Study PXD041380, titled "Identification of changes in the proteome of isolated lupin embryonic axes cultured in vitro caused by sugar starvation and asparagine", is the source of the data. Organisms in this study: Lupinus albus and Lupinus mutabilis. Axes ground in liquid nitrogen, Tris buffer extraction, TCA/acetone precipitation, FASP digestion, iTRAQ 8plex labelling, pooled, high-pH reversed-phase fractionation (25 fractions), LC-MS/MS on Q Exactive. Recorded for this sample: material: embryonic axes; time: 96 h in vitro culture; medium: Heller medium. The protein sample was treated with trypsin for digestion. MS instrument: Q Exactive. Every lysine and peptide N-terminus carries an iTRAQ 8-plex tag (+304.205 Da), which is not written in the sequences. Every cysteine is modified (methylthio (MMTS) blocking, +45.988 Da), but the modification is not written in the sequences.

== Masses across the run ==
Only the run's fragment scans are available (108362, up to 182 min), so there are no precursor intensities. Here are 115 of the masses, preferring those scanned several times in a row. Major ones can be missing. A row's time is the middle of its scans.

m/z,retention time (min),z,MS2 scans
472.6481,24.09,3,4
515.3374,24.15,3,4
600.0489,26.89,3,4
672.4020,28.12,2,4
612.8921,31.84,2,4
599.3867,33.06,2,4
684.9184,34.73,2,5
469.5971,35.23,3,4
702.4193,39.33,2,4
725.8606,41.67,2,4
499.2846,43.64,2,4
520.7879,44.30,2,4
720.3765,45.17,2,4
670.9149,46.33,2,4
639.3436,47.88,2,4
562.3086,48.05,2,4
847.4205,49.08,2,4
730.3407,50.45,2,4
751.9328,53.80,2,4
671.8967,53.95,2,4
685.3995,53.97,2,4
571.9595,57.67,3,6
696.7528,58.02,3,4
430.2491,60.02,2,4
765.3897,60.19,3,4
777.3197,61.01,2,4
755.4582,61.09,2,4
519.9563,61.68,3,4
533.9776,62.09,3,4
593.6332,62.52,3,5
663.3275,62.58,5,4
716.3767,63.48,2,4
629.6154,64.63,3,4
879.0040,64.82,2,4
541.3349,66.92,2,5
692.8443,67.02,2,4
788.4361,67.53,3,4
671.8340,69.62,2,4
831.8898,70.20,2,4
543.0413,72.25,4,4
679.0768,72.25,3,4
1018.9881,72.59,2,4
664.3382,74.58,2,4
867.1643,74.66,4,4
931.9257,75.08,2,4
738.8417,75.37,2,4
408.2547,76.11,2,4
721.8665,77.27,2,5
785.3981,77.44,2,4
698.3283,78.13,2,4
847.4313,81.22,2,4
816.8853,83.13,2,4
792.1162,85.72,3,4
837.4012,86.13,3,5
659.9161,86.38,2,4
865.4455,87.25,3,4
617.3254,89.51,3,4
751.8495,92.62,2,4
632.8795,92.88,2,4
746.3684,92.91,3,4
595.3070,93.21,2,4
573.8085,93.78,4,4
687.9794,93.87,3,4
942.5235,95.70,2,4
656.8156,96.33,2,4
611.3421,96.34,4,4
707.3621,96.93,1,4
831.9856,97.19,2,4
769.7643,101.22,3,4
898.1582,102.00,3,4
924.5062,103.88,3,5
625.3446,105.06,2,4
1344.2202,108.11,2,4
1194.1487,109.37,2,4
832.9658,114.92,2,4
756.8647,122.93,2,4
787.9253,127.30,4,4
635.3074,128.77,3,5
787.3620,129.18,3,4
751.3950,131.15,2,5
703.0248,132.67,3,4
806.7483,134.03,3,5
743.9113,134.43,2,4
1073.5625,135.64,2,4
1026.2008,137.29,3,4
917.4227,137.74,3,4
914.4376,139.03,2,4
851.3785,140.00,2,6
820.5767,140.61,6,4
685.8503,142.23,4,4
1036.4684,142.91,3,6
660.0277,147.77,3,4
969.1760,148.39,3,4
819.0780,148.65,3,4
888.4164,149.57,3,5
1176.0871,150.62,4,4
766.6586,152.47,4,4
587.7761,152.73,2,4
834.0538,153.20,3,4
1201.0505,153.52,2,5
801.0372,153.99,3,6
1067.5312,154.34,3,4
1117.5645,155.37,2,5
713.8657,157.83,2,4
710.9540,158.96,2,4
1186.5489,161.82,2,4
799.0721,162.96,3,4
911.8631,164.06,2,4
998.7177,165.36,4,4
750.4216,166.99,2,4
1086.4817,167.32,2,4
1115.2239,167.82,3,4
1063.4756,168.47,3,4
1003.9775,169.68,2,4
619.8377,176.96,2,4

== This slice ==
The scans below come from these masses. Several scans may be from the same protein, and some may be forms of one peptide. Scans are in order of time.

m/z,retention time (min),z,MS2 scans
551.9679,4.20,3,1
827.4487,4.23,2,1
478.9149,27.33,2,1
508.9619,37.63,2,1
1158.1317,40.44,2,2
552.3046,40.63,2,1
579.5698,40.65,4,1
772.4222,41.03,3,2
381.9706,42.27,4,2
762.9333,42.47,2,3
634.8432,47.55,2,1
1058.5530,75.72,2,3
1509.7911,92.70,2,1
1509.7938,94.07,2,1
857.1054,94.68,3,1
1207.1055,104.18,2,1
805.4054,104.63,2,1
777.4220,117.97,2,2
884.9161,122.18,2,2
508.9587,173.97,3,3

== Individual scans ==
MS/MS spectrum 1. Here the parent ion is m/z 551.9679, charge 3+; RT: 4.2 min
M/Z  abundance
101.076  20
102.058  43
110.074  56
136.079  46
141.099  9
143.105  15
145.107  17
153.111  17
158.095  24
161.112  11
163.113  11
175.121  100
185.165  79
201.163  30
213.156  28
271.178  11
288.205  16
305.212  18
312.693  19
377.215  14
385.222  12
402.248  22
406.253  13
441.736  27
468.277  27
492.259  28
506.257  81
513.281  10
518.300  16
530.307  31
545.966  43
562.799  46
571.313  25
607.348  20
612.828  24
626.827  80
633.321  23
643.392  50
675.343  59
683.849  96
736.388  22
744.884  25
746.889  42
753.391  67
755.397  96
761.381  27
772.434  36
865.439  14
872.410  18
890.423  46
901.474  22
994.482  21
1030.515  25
Possible peptides:
1. YREEELQNLR (99%)
Source protein: Lipoxygenase (Lalb_Chr22g0351931, A0A6A4NE44, Lupinus albus)
Annotated peaks:
175.121	y1
683.849	b8²⁺
506.257	b5²⁺
626.827	b7²⁺
675.343	b8-NH3²⁺
643.392	y5
562.799	b6²⁺
545.966	precursor-H2O³⁺
772.434	y6
530.307	y4
468.277	b1
441.736	b4²⁺
1030.515	y8
158.095	y1-NH3
736.388	b3-NH3
402.248	y3
901.474	y7
994.482	b5-NH3
607.348	b2-NH3
312.693	b2²⁺
305.212	tag ion
288.205	y2
865.439	b4-NH3
377.215	b3²⁺
385.222	y3-NH3
271.178	y2-NH3
513.281	y4-NH3

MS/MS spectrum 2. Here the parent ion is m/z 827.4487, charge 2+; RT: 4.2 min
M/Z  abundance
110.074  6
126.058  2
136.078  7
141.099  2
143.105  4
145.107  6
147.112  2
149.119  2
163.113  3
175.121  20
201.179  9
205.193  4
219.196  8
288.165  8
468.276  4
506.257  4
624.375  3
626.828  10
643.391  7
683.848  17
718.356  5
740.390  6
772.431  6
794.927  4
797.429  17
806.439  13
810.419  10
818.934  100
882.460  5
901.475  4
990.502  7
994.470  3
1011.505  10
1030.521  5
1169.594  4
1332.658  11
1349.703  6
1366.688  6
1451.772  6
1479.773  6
The same neutral mass as scan 1, in a different charge state and at about the same time. Recurring here: that scan's b5²⁺, b7²⁺, b8²⁺, y1, y5, y6, y7 and y8.
Possible peptides:
1. YREEELQNLR (99%)
Source protein: Lipoxygenase (Lalb_Chr22g0351931, A0A6A4NE44, Lupinus albus)
Annotated peaks:
818.934	precursor-NH3²⁺
175.121	y1
683.848	b8²⁺
626.828	b7²⁺
1011.505	b5
643.391	y5
740.390	b9²⁺
1451.772	a9
1366.688	b8
772.431	y6
1479.773	b9
1030.521	y8
882.460	b4
901.475	y7
506.257	b5²⁺
468.276	b1
1169.594	y9-NH3
624.375	b2
994.470	b5-NH3

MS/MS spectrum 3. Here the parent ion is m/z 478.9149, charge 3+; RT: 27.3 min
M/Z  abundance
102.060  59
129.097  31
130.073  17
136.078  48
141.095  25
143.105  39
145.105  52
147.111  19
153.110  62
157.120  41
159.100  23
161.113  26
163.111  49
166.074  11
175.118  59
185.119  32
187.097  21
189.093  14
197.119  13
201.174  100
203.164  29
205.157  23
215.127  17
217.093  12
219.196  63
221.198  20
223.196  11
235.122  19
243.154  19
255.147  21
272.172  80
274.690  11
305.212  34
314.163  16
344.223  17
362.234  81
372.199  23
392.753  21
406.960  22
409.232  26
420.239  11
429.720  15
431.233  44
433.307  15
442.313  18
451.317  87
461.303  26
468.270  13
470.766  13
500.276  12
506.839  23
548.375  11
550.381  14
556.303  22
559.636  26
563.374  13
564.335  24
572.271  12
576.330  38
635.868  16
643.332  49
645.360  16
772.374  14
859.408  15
Possible peptides:
1. GVDSESFHPR (99%)
Source protein: Putative glycosyl transferase, family 1, Glycosyltransferase subfamily 4-like protein (Lalb_Chr07g0193451, A0A6A5N1H8, Lupinus albus)
Annotated peaks:
362.234	b1
272.172	y2
175.118	y1
643.332	y5
576.330	b3
305.212	tag ion
409.232	y3
461.303	b2
556.303	y4
255.147	y2-NH3
433.307	a2
859.408	y7
772.374	y6

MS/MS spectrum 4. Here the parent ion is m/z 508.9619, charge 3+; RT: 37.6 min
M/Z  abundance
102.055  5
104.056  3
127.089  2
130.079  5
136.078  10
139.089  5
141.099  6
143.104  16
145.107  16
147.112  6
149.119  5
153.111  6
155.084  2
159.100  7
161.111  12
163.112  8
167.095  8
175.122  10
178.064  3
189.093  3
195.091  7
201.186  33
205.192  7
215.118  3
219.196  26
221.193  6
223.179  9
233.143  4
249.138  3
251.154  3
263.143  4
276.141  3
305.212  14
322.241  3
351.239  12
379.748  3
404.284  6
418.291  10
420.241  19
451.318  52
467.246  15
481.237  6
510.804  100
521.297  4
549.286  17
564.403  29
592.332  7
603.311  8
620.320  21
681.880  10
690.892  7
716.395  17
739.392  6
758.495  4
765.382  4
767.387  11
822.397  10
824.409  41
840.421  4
Possible peptides:
1. DEAFGHLK (99%)
Source protein: Lipoxygenase (Lalb_Chr22g0351931, A0A6A4NE44, Lupinus albus)
Annotated peaks:
451.318	y1
824.409	b5
564.403	y2
620.320	b3
420.241	b1
549.286	b2
305.212	tag ion
351.239	y3²⁺
767.387	b4
592.332	a3
481.237	b6²⁺
739.392	a4
102.055	E immonium
379.748	y4²⁺

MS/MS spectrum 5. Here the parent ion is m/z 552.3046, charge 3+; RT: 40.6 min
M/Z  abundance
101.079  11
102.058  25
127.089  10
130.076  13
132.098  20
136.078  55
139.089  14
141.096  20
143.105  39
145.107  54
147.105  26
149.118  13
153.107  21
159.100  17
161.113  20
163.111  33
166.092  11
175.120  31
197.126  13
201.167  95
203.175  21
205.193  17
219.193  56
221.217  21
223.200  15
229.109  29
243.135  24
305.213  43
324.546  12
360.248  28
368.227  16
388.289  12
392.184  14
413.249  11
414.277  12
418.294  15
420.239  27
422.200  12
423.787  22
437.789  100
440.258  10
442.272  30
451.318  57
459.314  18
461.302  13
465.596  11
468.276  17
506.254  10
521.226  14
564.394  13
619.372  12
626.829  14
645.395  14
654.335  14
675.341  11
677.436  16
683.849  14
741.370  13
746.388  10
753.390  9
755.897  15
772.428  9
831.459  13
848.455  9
Possible peptides:
1. YREEELQNLR selected as M+1 (45%)
2. none of these (55%)
Source protein: Lipoxygenase (Lalb_Chr22g0351931, A0A6A4NE44, Lupinus albus), if the peptide is right
Annotated peaks:
136.078	Y immonium
305.213	tag ion
175.120	y1
468.276	b1
683.849	b8²⁺
626.829	b7²⁺
675.341	b8-NH3²⁺
506.254	b5²⁺
772.428	y6

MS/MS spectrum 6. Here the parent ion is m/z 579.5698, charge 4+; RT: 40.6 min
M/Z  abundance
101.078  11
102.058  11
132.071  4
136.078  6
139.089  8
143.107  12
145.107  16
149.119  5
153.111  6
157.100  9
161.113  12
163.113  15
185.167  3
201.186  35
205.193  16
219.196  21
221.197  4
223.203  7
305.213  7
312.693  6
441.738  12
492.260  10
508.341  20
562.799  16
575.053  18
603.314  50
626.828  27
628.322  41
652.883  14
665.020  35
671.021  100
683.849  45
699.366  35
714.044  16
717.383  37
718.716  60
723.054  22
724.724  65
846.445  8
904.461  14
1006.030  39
Relative to scan 1, the neutral mass is about 661.37 Da heavier. The peaks in common include that scan's b2²⁺, b4²⁺, b6²⁺, b7²⁺ and b8²⁺.
Possible peptides:
1. YREEELQNLRGDGK (99%)
Source protein: Lipoxygenase (Lalb_Chr22g0351931, A0A6A4NE44, Lupinus albus)
Annotated peaks:
603.314	b12³⁺
683.849	b8²⁺
626.828	b7²⁺
508.341	y2
562.799	b6²⁺
904.461	b12²⁺
652.883	y9²⁺
441.738	b4²⁺
846.445	y12²⁺
305.213	tag ion
312.693	b2²⁺
136.078	Y immonium

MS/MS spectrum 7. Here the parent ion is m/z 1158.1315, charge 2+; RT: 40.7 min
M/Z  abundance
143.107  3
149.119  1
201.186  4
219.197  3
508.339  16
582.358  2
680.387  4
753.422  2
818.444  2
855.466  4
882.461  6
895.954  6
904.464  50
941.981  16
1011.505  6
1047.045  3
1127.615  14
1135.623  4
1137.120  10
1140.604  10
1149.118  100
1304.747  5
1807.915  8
Against scan 2, the neutral mass is about 661.37 Da heavier. The peaks in common include that scan's b4 and b5. Moved by the same mass: scan 2's y5 to 1304.747 (y9 here).
Possible peptides:
1. YREEELQNLRGDGK (90%)
Source protein: Lipoxygenase (Lalb_Chr22g0351931, A0A6A4NE44, Lupinus albus)
Annotated peaks:
1149.118	precursor-H2O²⁺
904.464	b12²⁺
508.339	y2
1807.915	b12
882.461	b4
895.954	b12-NH3²⁺
1011.505	b5
1304.747	y9
680.387	y4
818.444	b10²⁺
753.422	b3

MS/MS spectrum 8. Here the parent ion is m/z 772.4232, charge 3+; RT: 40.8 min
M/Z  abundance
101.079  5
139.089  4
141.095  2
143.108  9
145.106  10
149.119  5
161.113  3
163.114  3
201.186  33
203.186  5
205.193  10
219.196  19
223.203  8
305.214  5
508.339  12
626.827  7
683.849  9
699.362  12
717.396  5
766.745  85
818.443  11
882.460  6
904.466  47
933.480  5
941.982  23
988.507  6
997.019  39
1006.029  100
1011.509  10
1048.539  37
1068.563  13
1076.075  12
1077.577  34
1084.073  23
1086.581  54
Same neutral mass as scan 7, in a different charge state and at about the same time. The peaks in common include scan 7's b4, b5, b10²⁺, b12²⁺ and y2.
Possible peptides:
1. YREEELQNLRGDGK (90%)
Source protein: Lipoxygenase (Lalb_Chr22g0351931, A0A6A4NE44, Lupinus albus)
Annotated peaks:
766.745	precursor-NH3³⁺
904.466	b12²⁺
508.339	y2
818.443	b10²⁺
1011.509	b5
683.849	b8²⁺
626.827	b7²⁺
882.460	b4
717.396	y10²⁺
305.214	tag ion

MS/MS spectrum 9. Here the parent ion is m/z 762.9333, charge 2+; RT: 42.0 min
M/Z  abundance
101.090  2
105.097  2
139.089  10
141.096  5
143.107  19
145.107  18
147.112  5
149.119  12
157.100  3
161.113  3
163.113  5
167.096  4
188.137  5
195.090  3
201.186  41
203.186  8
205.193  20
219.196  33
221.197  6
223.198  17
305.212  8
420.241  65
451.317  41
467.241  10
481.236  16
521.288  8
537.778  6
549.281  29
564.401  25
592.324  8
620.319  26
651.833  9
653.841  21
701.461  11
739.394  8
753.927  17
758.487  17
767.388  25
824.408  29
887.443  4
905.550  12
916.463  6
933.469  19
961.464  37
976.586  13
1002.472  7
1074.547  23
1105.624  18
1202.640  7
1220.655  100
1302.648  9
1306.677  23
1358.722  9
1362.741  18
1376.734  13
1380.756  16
Same neutral mass as scan 4, in a different charge state, but 4 min later. Shared peaks include scan 4's b1, b2, b3, b4, b5, b6²⁺, y1 and y2.
Possible peptides:
1. DEAFGHLK (99%)
Source protein: Lipoxygenase (Lalb_Chr22g0351931, A0A6A4NE44, Lupinus albus)
Annotated peaks:
420.241	b1
451.317	y1
961.464	b6
549.281	b2
824.408	b5
620.319	b3
767.388	b4
564.401	y2
1074.547	b7
933.469	a6
1105.624	y7
758.487	y4
753.927	precursor-H2O²⁺
481.236	b6²⁺
976.586	y6
905.550	y5
701.461	y3
305.212	tag ion
521.288	a2
592.324	a3
739.394	a4
537.778	b7²⁺

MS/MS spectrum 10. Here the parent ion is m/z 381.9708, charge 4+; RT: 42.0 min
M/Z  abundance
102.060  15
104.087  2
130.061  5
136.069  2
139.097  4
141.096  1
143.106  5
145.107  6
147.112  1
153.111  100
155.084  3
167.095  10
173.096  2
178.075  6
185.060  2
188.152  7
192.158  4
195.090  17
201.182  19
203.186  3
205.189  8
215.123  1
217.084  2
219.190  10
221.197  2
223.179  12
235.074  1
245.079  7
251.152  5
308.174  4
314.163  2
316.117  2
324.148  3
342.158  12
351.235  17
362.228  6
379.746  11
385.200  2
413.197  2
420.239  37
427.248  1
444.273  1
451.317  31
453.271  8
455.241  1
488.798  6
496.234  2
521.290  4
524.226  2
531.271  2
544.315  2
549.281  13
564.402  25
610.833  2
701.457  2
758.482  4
Same neutral mass as scan 9, at another charge and at about the same time. The peaks in common include that scan's b1, b2, y1, y2, y3 and y4.
Possible peptides:
1. DEAFGHLK (99%)
Source protein: Lipoxygenase (Lalb_Chr22g0351931, A0A6A4NE44, Lupinus albus)
Annotated peaks:
420.239	b1
451.317	y1
564.402	y2
351.235	y3²⁺
549.281	b2
342.158	internal FGH
379.746	y4²⁺
488.798	y6²⁺
521.290	a2
308.174	internal GHL
758.482	y4
531.271	b2-H2O
544.315	y7-H2O²⁺
701.457	y3
455.241	internal FGHL

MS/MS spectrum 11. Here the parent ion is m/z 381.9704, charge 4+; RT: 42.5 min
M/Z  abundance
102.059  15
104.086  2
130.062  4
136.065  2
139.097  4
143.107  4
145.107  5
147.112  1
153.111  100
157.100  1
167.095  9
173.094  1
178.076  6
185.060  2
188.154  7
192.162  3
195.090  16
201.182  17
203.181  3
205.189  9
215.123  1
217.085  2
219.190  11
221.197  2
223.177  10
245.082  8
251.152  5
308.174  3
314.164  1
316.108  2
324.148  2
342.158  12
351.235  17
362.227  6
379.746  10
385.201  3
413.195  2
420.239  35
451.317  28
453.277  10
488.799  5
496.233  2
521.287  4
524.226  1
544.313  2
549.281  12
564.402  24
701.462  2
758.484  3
Same neutral mass as scan 9, at another charge. Shared peaks include that scan's b1, b2, y1, y2, y3 and y4.
Possible peptides:
1. DEAFGHLK (99%)
Source protein: Lipoxygenase (Lalb_Chr22g0351931, A0A6A4NE44, Lupinus albus)
Annotated peaks:
420.239	b1
451.317	y1
564.402	y2
351.235	y3²⁺
549.281	b2
342.158	internal FGH
453.277	y5²⁺
379.746	y4²⁺
488.799	y6²⁺
521.287	a2
308.174	internal GHL
758.484	y4
701.462	y3
413.195	internal AFGH
544.313	y7-H2O²⁺

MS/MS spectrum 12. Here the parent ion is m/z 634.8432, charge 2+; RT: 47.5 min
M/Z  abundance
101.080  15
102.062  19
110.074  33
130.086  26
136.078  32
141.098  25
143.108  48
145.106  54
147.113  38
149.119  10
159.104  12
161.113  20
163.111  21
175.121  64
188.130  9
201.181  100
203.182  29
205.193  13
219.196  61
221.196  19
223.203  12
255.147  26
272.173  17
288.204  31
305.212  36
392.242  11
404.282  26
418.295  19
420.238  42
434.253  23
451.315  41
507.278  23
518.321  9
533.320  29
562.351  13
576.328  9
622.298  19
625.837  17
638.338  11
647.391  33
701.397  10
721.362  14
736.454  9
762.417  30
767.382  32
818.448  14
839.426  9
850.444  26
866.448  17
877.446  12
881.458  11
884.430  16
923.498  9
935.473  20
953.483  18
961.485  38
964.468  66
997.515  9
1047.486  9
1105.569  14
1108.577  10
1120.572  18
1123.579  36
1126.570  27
Possible peptides:
1. SN(deam)DVYLPR (99%)
Source protein: Lipoxygenase (Lalb_Chr22g0351931, A0A6A4NE44, Lupinus albus)
Annotated peaks:
175.121	y1
305.212	tag ion
647.391	y5
136.078	Y immonium
762.417	y6
255.147	y2-NH3
507.278	b2
622.298	b3
272.173	y2
625.837	precursor-H2O²⁺
884.430	b5
721.362	b4
877.446	y7
392.242	b1
997.515	b6

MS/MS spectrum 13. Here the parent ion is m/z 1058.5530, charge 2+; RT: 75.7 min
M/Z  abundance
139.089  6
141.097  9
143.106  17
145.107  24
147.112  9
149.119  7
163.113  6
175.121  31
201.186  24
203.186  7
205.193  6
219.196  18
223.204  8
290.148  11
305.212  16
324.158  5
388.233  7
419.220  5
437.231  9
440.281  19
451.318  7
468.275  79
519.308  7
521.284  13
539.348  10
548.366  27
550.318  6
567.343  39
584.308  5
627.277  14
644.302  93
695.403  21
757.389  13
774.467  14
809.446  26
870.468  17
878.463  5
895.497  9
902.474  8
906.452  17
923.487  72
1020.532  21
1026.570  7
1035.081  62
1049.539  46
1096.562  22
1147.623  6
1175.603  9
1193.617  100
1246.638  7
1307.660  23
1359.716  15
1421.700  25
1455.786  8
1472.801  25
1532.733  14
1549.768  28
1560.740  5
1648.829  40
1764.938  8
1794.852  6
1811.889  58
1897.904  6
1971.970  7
Possible peptides: unknown

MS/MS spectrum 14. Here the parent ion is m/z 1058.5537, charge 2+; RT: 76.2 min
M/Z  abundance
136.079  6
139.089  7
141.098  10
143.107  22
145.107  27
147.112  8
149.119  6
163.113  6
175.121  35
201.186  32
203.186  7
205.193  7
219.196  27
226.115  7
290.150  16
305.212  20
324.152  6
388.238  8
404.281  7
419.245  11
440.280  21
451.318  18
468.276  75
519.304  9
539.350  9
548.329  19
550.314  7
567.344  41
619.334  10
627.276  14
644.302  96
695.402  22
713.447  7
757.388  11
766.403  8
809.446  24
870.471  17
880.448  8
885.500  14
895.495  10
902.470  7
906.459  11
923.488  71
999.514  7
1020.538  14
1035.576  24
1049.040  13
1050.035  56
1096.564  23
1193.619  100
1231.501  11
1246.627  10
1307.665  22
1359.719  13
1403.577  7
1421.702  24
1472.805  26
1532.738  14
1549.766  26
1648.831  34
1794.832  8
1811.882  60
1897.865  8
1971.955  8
Possible peptides: not identified

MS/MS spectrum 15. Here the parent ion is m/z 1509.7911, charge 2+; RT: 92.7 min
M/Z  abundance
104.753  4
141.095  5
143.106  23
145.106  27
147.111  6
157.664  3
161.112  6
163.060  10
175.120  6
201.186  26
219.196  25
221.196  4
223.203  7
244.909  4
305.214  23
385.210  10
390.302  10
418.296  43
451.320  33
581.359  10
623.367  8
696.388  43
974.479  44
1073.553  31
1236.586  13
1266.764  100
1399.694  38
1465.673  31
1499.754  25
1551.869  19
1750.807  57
Possible peptides:
1. IYDYDVYNDLGDPDKGDK selected as M+1 (99%)
Source protein: Lipoxygenase (Lalb_Chr22g0351931, A0A6A4NE44, Lupinus albus)
Annotated peaks:
1750.807	b12
974.479	b5
418.296	b1
696.388	b3
451.320	y1
1073.553	b6
1465.673	b9
305.214	tag ion
390.302	a1
581.359	b2
623.367	y3

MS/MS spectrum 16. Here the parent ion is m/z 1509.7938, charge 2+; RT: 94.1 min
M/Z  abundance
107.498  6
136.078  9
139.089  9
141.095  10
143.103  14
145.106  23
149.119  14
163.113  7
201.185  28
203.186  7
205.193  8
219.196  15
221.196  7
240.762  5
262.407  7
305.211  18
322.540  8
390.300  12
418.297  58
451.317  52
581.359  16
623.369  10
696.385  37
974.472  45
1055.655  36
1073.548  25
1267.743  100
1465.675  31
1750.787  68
Possible peptides:
1. IYDYDVYNDLGDPDKGDK selected as M+1 (90%)
Source protein: Lipoxygenase (Lalb_Chr22g0351931, A0A6A4NE44, Lupinus albus)
Annotated peaks:
1267.743	y6
1750.787	b12
418.297	b1
451.317	y1
974.472	b5
696.385	b3
1055.655	y4
1465.675	b9
1073.548	b6
305.211	tag ion
581.359	b2
390.300	a1
623.369	y3
136.078	Y immonium

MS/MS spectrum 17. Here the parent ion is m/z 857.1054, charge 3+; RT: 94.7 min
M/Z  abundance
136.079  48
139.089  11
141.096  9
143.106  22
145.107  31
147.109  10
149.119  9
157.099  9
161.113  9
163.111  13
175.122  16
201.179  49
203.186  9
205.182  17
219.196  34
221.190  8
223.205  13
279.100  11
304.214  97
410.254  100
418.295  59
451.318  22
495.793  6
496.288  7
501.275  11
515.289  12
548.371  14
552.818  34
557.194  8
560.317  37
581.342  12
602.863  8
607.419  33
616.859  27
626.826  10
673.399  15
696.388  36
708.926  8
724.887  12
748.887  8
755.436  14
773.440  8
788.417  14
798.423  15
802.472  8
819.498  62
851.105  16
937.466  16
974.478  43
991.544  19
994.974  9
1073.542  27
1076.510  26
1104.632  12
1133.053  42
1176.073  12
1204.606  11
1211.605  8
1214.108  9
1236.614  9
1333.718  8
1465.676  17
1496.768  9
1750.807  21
Possible peptides:
1. IYDYDVYNDLGDPDKGV (99%)
Source protein: a variant or close relative of Lipoxygenase (Lalb_Chr22g0351931, A0A6A4NE44, Lupinus albus)
Annotated peaks:
410.254	y5²⁺
304.214	y3²⁺
819.498	y5
418.295	b1
136.079	Y immonium
974.478	b5
696.388	b3
552.818	y8²⁺
607.419	y3
1073.542	b6
1076.510	y16²⁺
1750.807	b12
991.544	y7
1465.676	b9
937.466	y14²⁺
851.105	precursor-H2O³⁺
798.423	y12²⁺
1104.632	y8
279.100	internal YD
157.099	y2-H2O
1236.614	b7
1496.768	y11
994.974	y15²⁺
748.887	y11²⁺
802.472	y5-NH3
557.194	internal YDYD
1333.718	y10

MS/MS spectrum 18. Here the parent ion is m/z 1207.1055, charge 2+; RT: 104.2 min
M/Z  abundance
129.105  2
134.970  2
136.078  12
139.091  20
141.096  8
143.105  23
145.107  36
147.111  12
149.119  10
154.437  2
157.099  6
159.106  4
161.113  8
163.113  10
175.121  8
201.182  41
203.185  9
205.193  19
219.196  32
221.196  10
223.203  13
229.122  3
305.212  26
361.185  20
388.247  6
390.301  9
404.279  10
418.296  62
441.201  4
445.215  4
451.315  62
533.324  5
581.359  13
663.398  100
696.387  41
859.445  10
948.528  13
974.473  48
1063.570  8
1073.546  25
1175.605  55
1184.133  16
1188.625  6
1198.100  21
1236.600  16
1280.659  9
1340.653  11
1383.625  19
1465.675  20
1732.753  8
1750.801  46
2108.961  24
Against scan 17, this peptide measures about 156.10 Da lighter. Recurring here: that scan's b1, b3, b5, b6, b7, b9 and b12. Shifted by that mass: scan 17's y3 to 451.315 (y1 here), y5 to 663.398 (y3 here), y8 to 948.528 (y6 here), y11 to 1340.653 (y9 here).
Possible peptides:
1. IYDYDVYNDLGDPDK (99%)
Source protein: Lipoxygenase (Lalb_Chr22g0351931, A0A6A4NE44, Lupinus albus)
Annotated peaks:
663.398	y3
451.315	y1
418.296	b1
974.473	b5
1750.801	b12
696.387	b3
305.212	tag ion
1073.546	b6
1198.100	precursor-H2O²⁺
1465.675	b9
1236.600	b7
581.359	b2
948.528	y6
136.078	Y immonium
1340.653	y9
859.445	b4
390.301	a1
1063.570	y7

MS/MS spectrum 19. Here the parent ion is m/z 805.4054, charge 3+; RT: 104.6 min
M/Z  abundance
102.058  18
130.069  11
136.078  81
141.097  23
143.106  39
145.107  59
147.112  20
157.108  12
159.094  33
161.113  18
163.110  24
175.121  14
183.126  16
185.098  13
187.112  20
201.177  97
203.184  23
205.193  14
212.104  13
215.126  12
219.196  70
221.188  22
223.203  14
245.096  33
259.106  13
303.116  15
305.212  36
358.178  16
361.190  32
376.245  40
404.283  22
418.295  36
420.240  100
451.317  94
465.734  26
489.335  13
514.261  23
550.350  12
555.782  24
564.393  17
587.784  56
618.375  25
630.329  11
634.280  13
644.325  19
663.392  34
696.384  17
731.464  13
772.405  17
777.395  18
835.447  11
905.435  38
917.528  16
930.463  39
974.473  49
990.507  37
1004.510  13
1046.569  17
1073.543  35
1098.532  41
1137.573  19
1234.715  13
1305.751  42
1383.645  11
Possible peptides:
1. IYDYDVYNDLGDPDK selected as M+1 (95%)
2. IYDYDVYN(deam)DLGDPDK (5%)
A deamidated peptide is hard to tell from a heavier isotope of the unmodified one.
Source protein: Lipoxygenase (Lalb_Chr22g0351931, A0A6A4NE44, Lupinus albus)
Annotated peaks, taking the likeliest candidate:
451.317	y1
974.473	b5
305.212	tag ion
418.295	b1
1073.543	b6
663.392	y3
696.384	b3
835.447	y5

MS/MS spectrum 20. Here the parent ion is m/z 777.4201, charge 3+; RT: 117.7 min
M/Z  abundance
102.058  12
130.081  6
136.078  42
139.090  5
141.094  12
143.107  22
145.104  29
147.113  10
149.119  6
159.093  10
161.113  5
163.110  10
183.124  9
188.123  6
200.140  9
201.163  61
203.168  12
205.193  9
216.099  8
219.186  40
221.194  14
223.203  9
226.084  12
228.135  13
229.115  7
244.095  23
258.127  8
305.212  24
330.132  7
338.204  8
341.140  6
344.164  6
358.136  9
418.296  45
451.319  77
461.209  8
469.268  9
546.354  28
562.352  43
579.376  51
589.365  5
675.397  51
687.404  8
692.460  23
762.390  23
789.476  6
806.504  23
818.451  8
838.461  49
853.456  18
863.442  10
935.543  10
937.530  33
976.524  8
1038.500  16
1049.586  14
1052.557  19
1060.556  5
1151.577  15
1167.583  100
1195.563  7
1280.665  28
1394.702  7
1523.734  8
Possible peptides:
1. LQEYVDDINENIQK selected as M+1 (90%)
Source protein: Acetylornithine deacetylase (LLUT_LOCUS12676, A0AAV1WQC0, Lupinus luteus)
Annotated peaks:
1167.583	b7
451.319	y1
579.376	y2
675.397	b3
838.461	b4
418.296	b1
562.352	y2-NH3
937.530	b5
1280.665	b8
546.354	b2
305.212	tag ion
806.504	y4
692.460	y3
1052.557	b6
1049.586	y6
228.135	internal IN
935.543	y5
200.140	internal IN-CO
358.136	internal NEN
1394.702	b9
330.132	internal VDD
789.476	y4-NH3

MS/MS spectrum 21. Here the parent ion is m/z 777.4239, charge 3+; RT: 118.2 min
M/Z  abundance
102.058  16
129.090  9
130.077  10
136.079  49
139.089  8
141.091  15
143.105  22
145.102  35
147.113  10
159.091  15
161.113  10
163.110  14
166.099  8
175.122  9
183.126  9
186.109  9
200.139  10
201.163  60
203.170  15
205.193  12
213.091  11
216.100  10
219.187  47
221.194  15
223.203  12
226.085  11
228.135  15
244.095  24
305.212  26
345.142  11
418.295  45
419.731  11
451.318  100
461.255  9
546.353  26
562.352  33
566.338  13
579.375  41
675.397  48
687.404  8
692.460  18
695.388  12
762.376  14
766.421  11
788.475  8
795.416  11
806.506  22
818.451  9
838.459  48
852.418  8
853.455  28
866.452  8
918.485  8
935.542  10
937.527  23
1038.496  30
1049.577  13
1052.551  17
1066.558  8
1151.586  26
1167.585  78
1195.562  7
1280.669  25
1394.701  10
Possible peptides:
1. LQEYVDDINENIQK selected as M+1 (90%)
Source protein: Acetylornithine deacetylase (LLUT_LOCUS12676, A0AAV1WQC0, Lupinus luteus)
Annotated peaks:
451.318	y1
1167.585	b7
675.397	b3
838.459	b4
418.295	b1
579.375	y2
562.352	y2-NH3
546.353	b2
305.212	tag ion
1280.669	b8
937.527	b5
806.506	y4
692.460	y3
1052.551	b6
228.135	internal IN
1049.577	y6
200.139	internal IN-CO
935.542	y5
1394.701	b9

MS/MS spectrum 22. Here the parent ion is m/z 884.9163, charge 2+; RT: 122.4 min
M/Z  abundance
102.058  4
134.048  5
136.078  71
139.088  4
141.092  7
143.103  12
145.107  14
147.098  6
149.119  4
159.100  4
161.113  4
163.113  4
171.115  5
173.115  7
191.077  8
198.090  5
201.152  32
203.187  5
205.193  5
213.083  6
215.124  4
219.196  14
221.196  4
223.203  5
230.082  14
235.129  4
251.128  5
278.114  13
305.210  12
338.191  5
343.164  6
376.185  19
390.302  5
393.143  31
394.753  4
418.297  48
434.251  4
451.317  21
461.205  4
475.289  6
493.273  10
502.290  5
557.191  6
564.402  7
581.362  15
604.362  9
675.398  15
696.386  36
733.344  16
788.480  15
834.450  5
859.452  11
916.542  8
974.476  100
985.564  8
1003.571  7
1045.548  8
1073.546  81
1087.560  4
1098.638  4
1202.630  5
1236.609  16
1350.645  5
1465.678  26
Relative to scan 18, the neutral mass is about 644.38 Da lighter. Recurring here: scan 18's b1, b2, b3, b4, b5, b6, b7 and b9.
Possible peptides:
1. IYDYDVYNDLGD (99%)
Source protein: Lipoxygenase (Lalb_Chr22g0351931, A0A6A4NE44, Lupinus albus)
Annotated peaks:
974.476	b5
1073.546	b6
136.078	Y immonium
418.297	b1
696.386	b3
393.143	internal YND
1465.678	b9
1236.609	b7
581.362	b2
278.114	internal YN
859.452	b4
1045.548	a6
343.164	internal NDL
557.191	internal YDYD
390.302	a1
1350.645	b8

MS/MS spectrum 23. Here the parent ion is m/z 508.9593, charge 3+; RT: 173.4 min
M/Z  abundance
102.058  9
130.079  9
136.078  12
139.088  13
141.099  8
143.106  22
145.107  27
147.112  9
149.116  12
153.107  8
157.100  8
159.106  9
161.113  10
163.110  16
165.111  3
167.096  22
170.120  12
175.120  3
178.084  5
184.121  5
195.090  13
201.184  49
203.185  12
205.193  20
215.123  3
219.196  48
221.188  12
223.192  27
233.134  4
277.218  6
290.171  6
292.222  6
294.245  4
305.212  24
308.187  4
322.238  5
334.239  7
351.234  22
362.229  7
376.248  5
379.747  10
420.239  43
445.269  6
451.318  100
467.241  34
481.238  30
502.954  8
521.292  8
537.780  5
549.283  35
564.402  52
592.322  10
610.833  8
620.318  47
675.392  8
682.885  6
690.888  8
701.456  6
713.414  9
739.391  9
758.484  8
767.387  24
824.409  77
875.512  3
Same neutral mass as scan 10, in a different charge state, but 131 min later. Shared peaks include scan 10's b1, b2, y1, y2, y3, y3²⁺, y4 and y4²⁺.
Possible peptides:
1. DEAFGHLK (99%)
Source protein: Lipoxygenase (Lalb_Chr22g0351931, A0A6A4NE44, Lupinus albus)
Annotated peaks:
451.318	y1
824.409	b5
564.402	y2
620.318	b3
420.239	b1
549.283	b2
481.238	b6²⁺
767.387	b4
305.212	tag ion
351.234	y3²⁺
379.747	y4²⁺
592.322	a3
739.391	a4
502.954	precursor-H2O³⁺
521.292	a2
758.484	y4
701.456	y3
537.780	b7²⁺

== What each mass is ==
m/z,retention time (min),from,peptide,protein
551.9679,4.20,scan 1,YREEELQNLR,Lipoxygenase (A0A6A4NE44)
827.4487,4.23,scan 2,YREEELQNLR,Lipoxygenase (A0A6A4NE44)
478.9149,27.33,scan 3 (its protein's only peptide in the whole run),GVDSESFHPR,"Putative glycosyl transferase, family 1, Glycosyltransferase subfamily 4-like protein (A0A6A5N1H8) (rests on one peptide)"
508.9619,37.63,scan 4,DEAFGHLK,Lipoxygenase (A0A6A4NE44)
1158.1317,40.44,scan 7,YREEELQNLRGDGK,Lipoxygenase (A0A6A4NE44)
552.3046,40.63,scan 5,YREEELQNLR selected as M+1 (only a guess),"Lipoxygenase (A0A6A4NE44), if the peptide is right"
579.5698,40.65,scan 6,YREEELQNLRGDGK,Lipoxygenase (A0A6A4NE44)
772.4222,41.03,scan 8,YREEELQNLRGDGK,Lipoxygenase (A0A6A4NE44)
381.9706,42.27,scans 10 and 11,DEAFGHLK,Lipoxygenase (A0A6A4NE44)
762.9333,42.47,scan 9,DEAFGHLK,Lipoxygenase (A0A6A4NE44)
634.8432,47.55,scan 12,SN(deam)DVYLPR,Lipoxygenase (A0A6A4NE44)
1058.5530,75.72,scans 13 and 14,unknown,-
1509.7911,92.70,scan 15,IYDYDVYNDLGDPDKGDK selected as M+1,Lipoxygenase (A0A6A4NE44)
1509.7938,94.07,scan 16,IYDYDVYNDLGDPDKGDK selected as M+1,Lipoxygenase (A0A6A4NE44)
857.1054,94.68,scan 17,IYDYDVYNDLGDPDKGV,a variant or close relative of Lipoxygenase (A0A6A4NE44)
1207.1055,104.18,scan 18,IYDYDVYNDLGDPDK,Lipoxygenase (A0A6A4NE44)
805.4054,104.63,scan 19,IYDYDVYNDLGDPDK selected as M+1,Lipoxygenase (A0A6A4NE44)
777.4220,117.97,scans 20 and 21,LQEYVDDINENIQK selected as M+1,Acetylornithine deacetylase (A0AAV1WQC0)
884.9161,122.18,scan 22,IYDYDVYNDLGD,Lipoxygenase (A0A6A4NE44)
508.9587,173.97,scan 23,DEAFGHLK,Lipoxygenase (A0A6A4NE44)

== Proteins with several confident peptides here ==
- Scans 1, 2, 4, 6, 7, 8, 9, 10, 11, 12, 15, 16, 17, 18, 19, 22 and 23: 8 peptides of Lipoxygenase (Lalb_Chr22g0351931, A0A6A4NE44, Lupinus albus) or of its close relatives. Scan 5 may belong here too.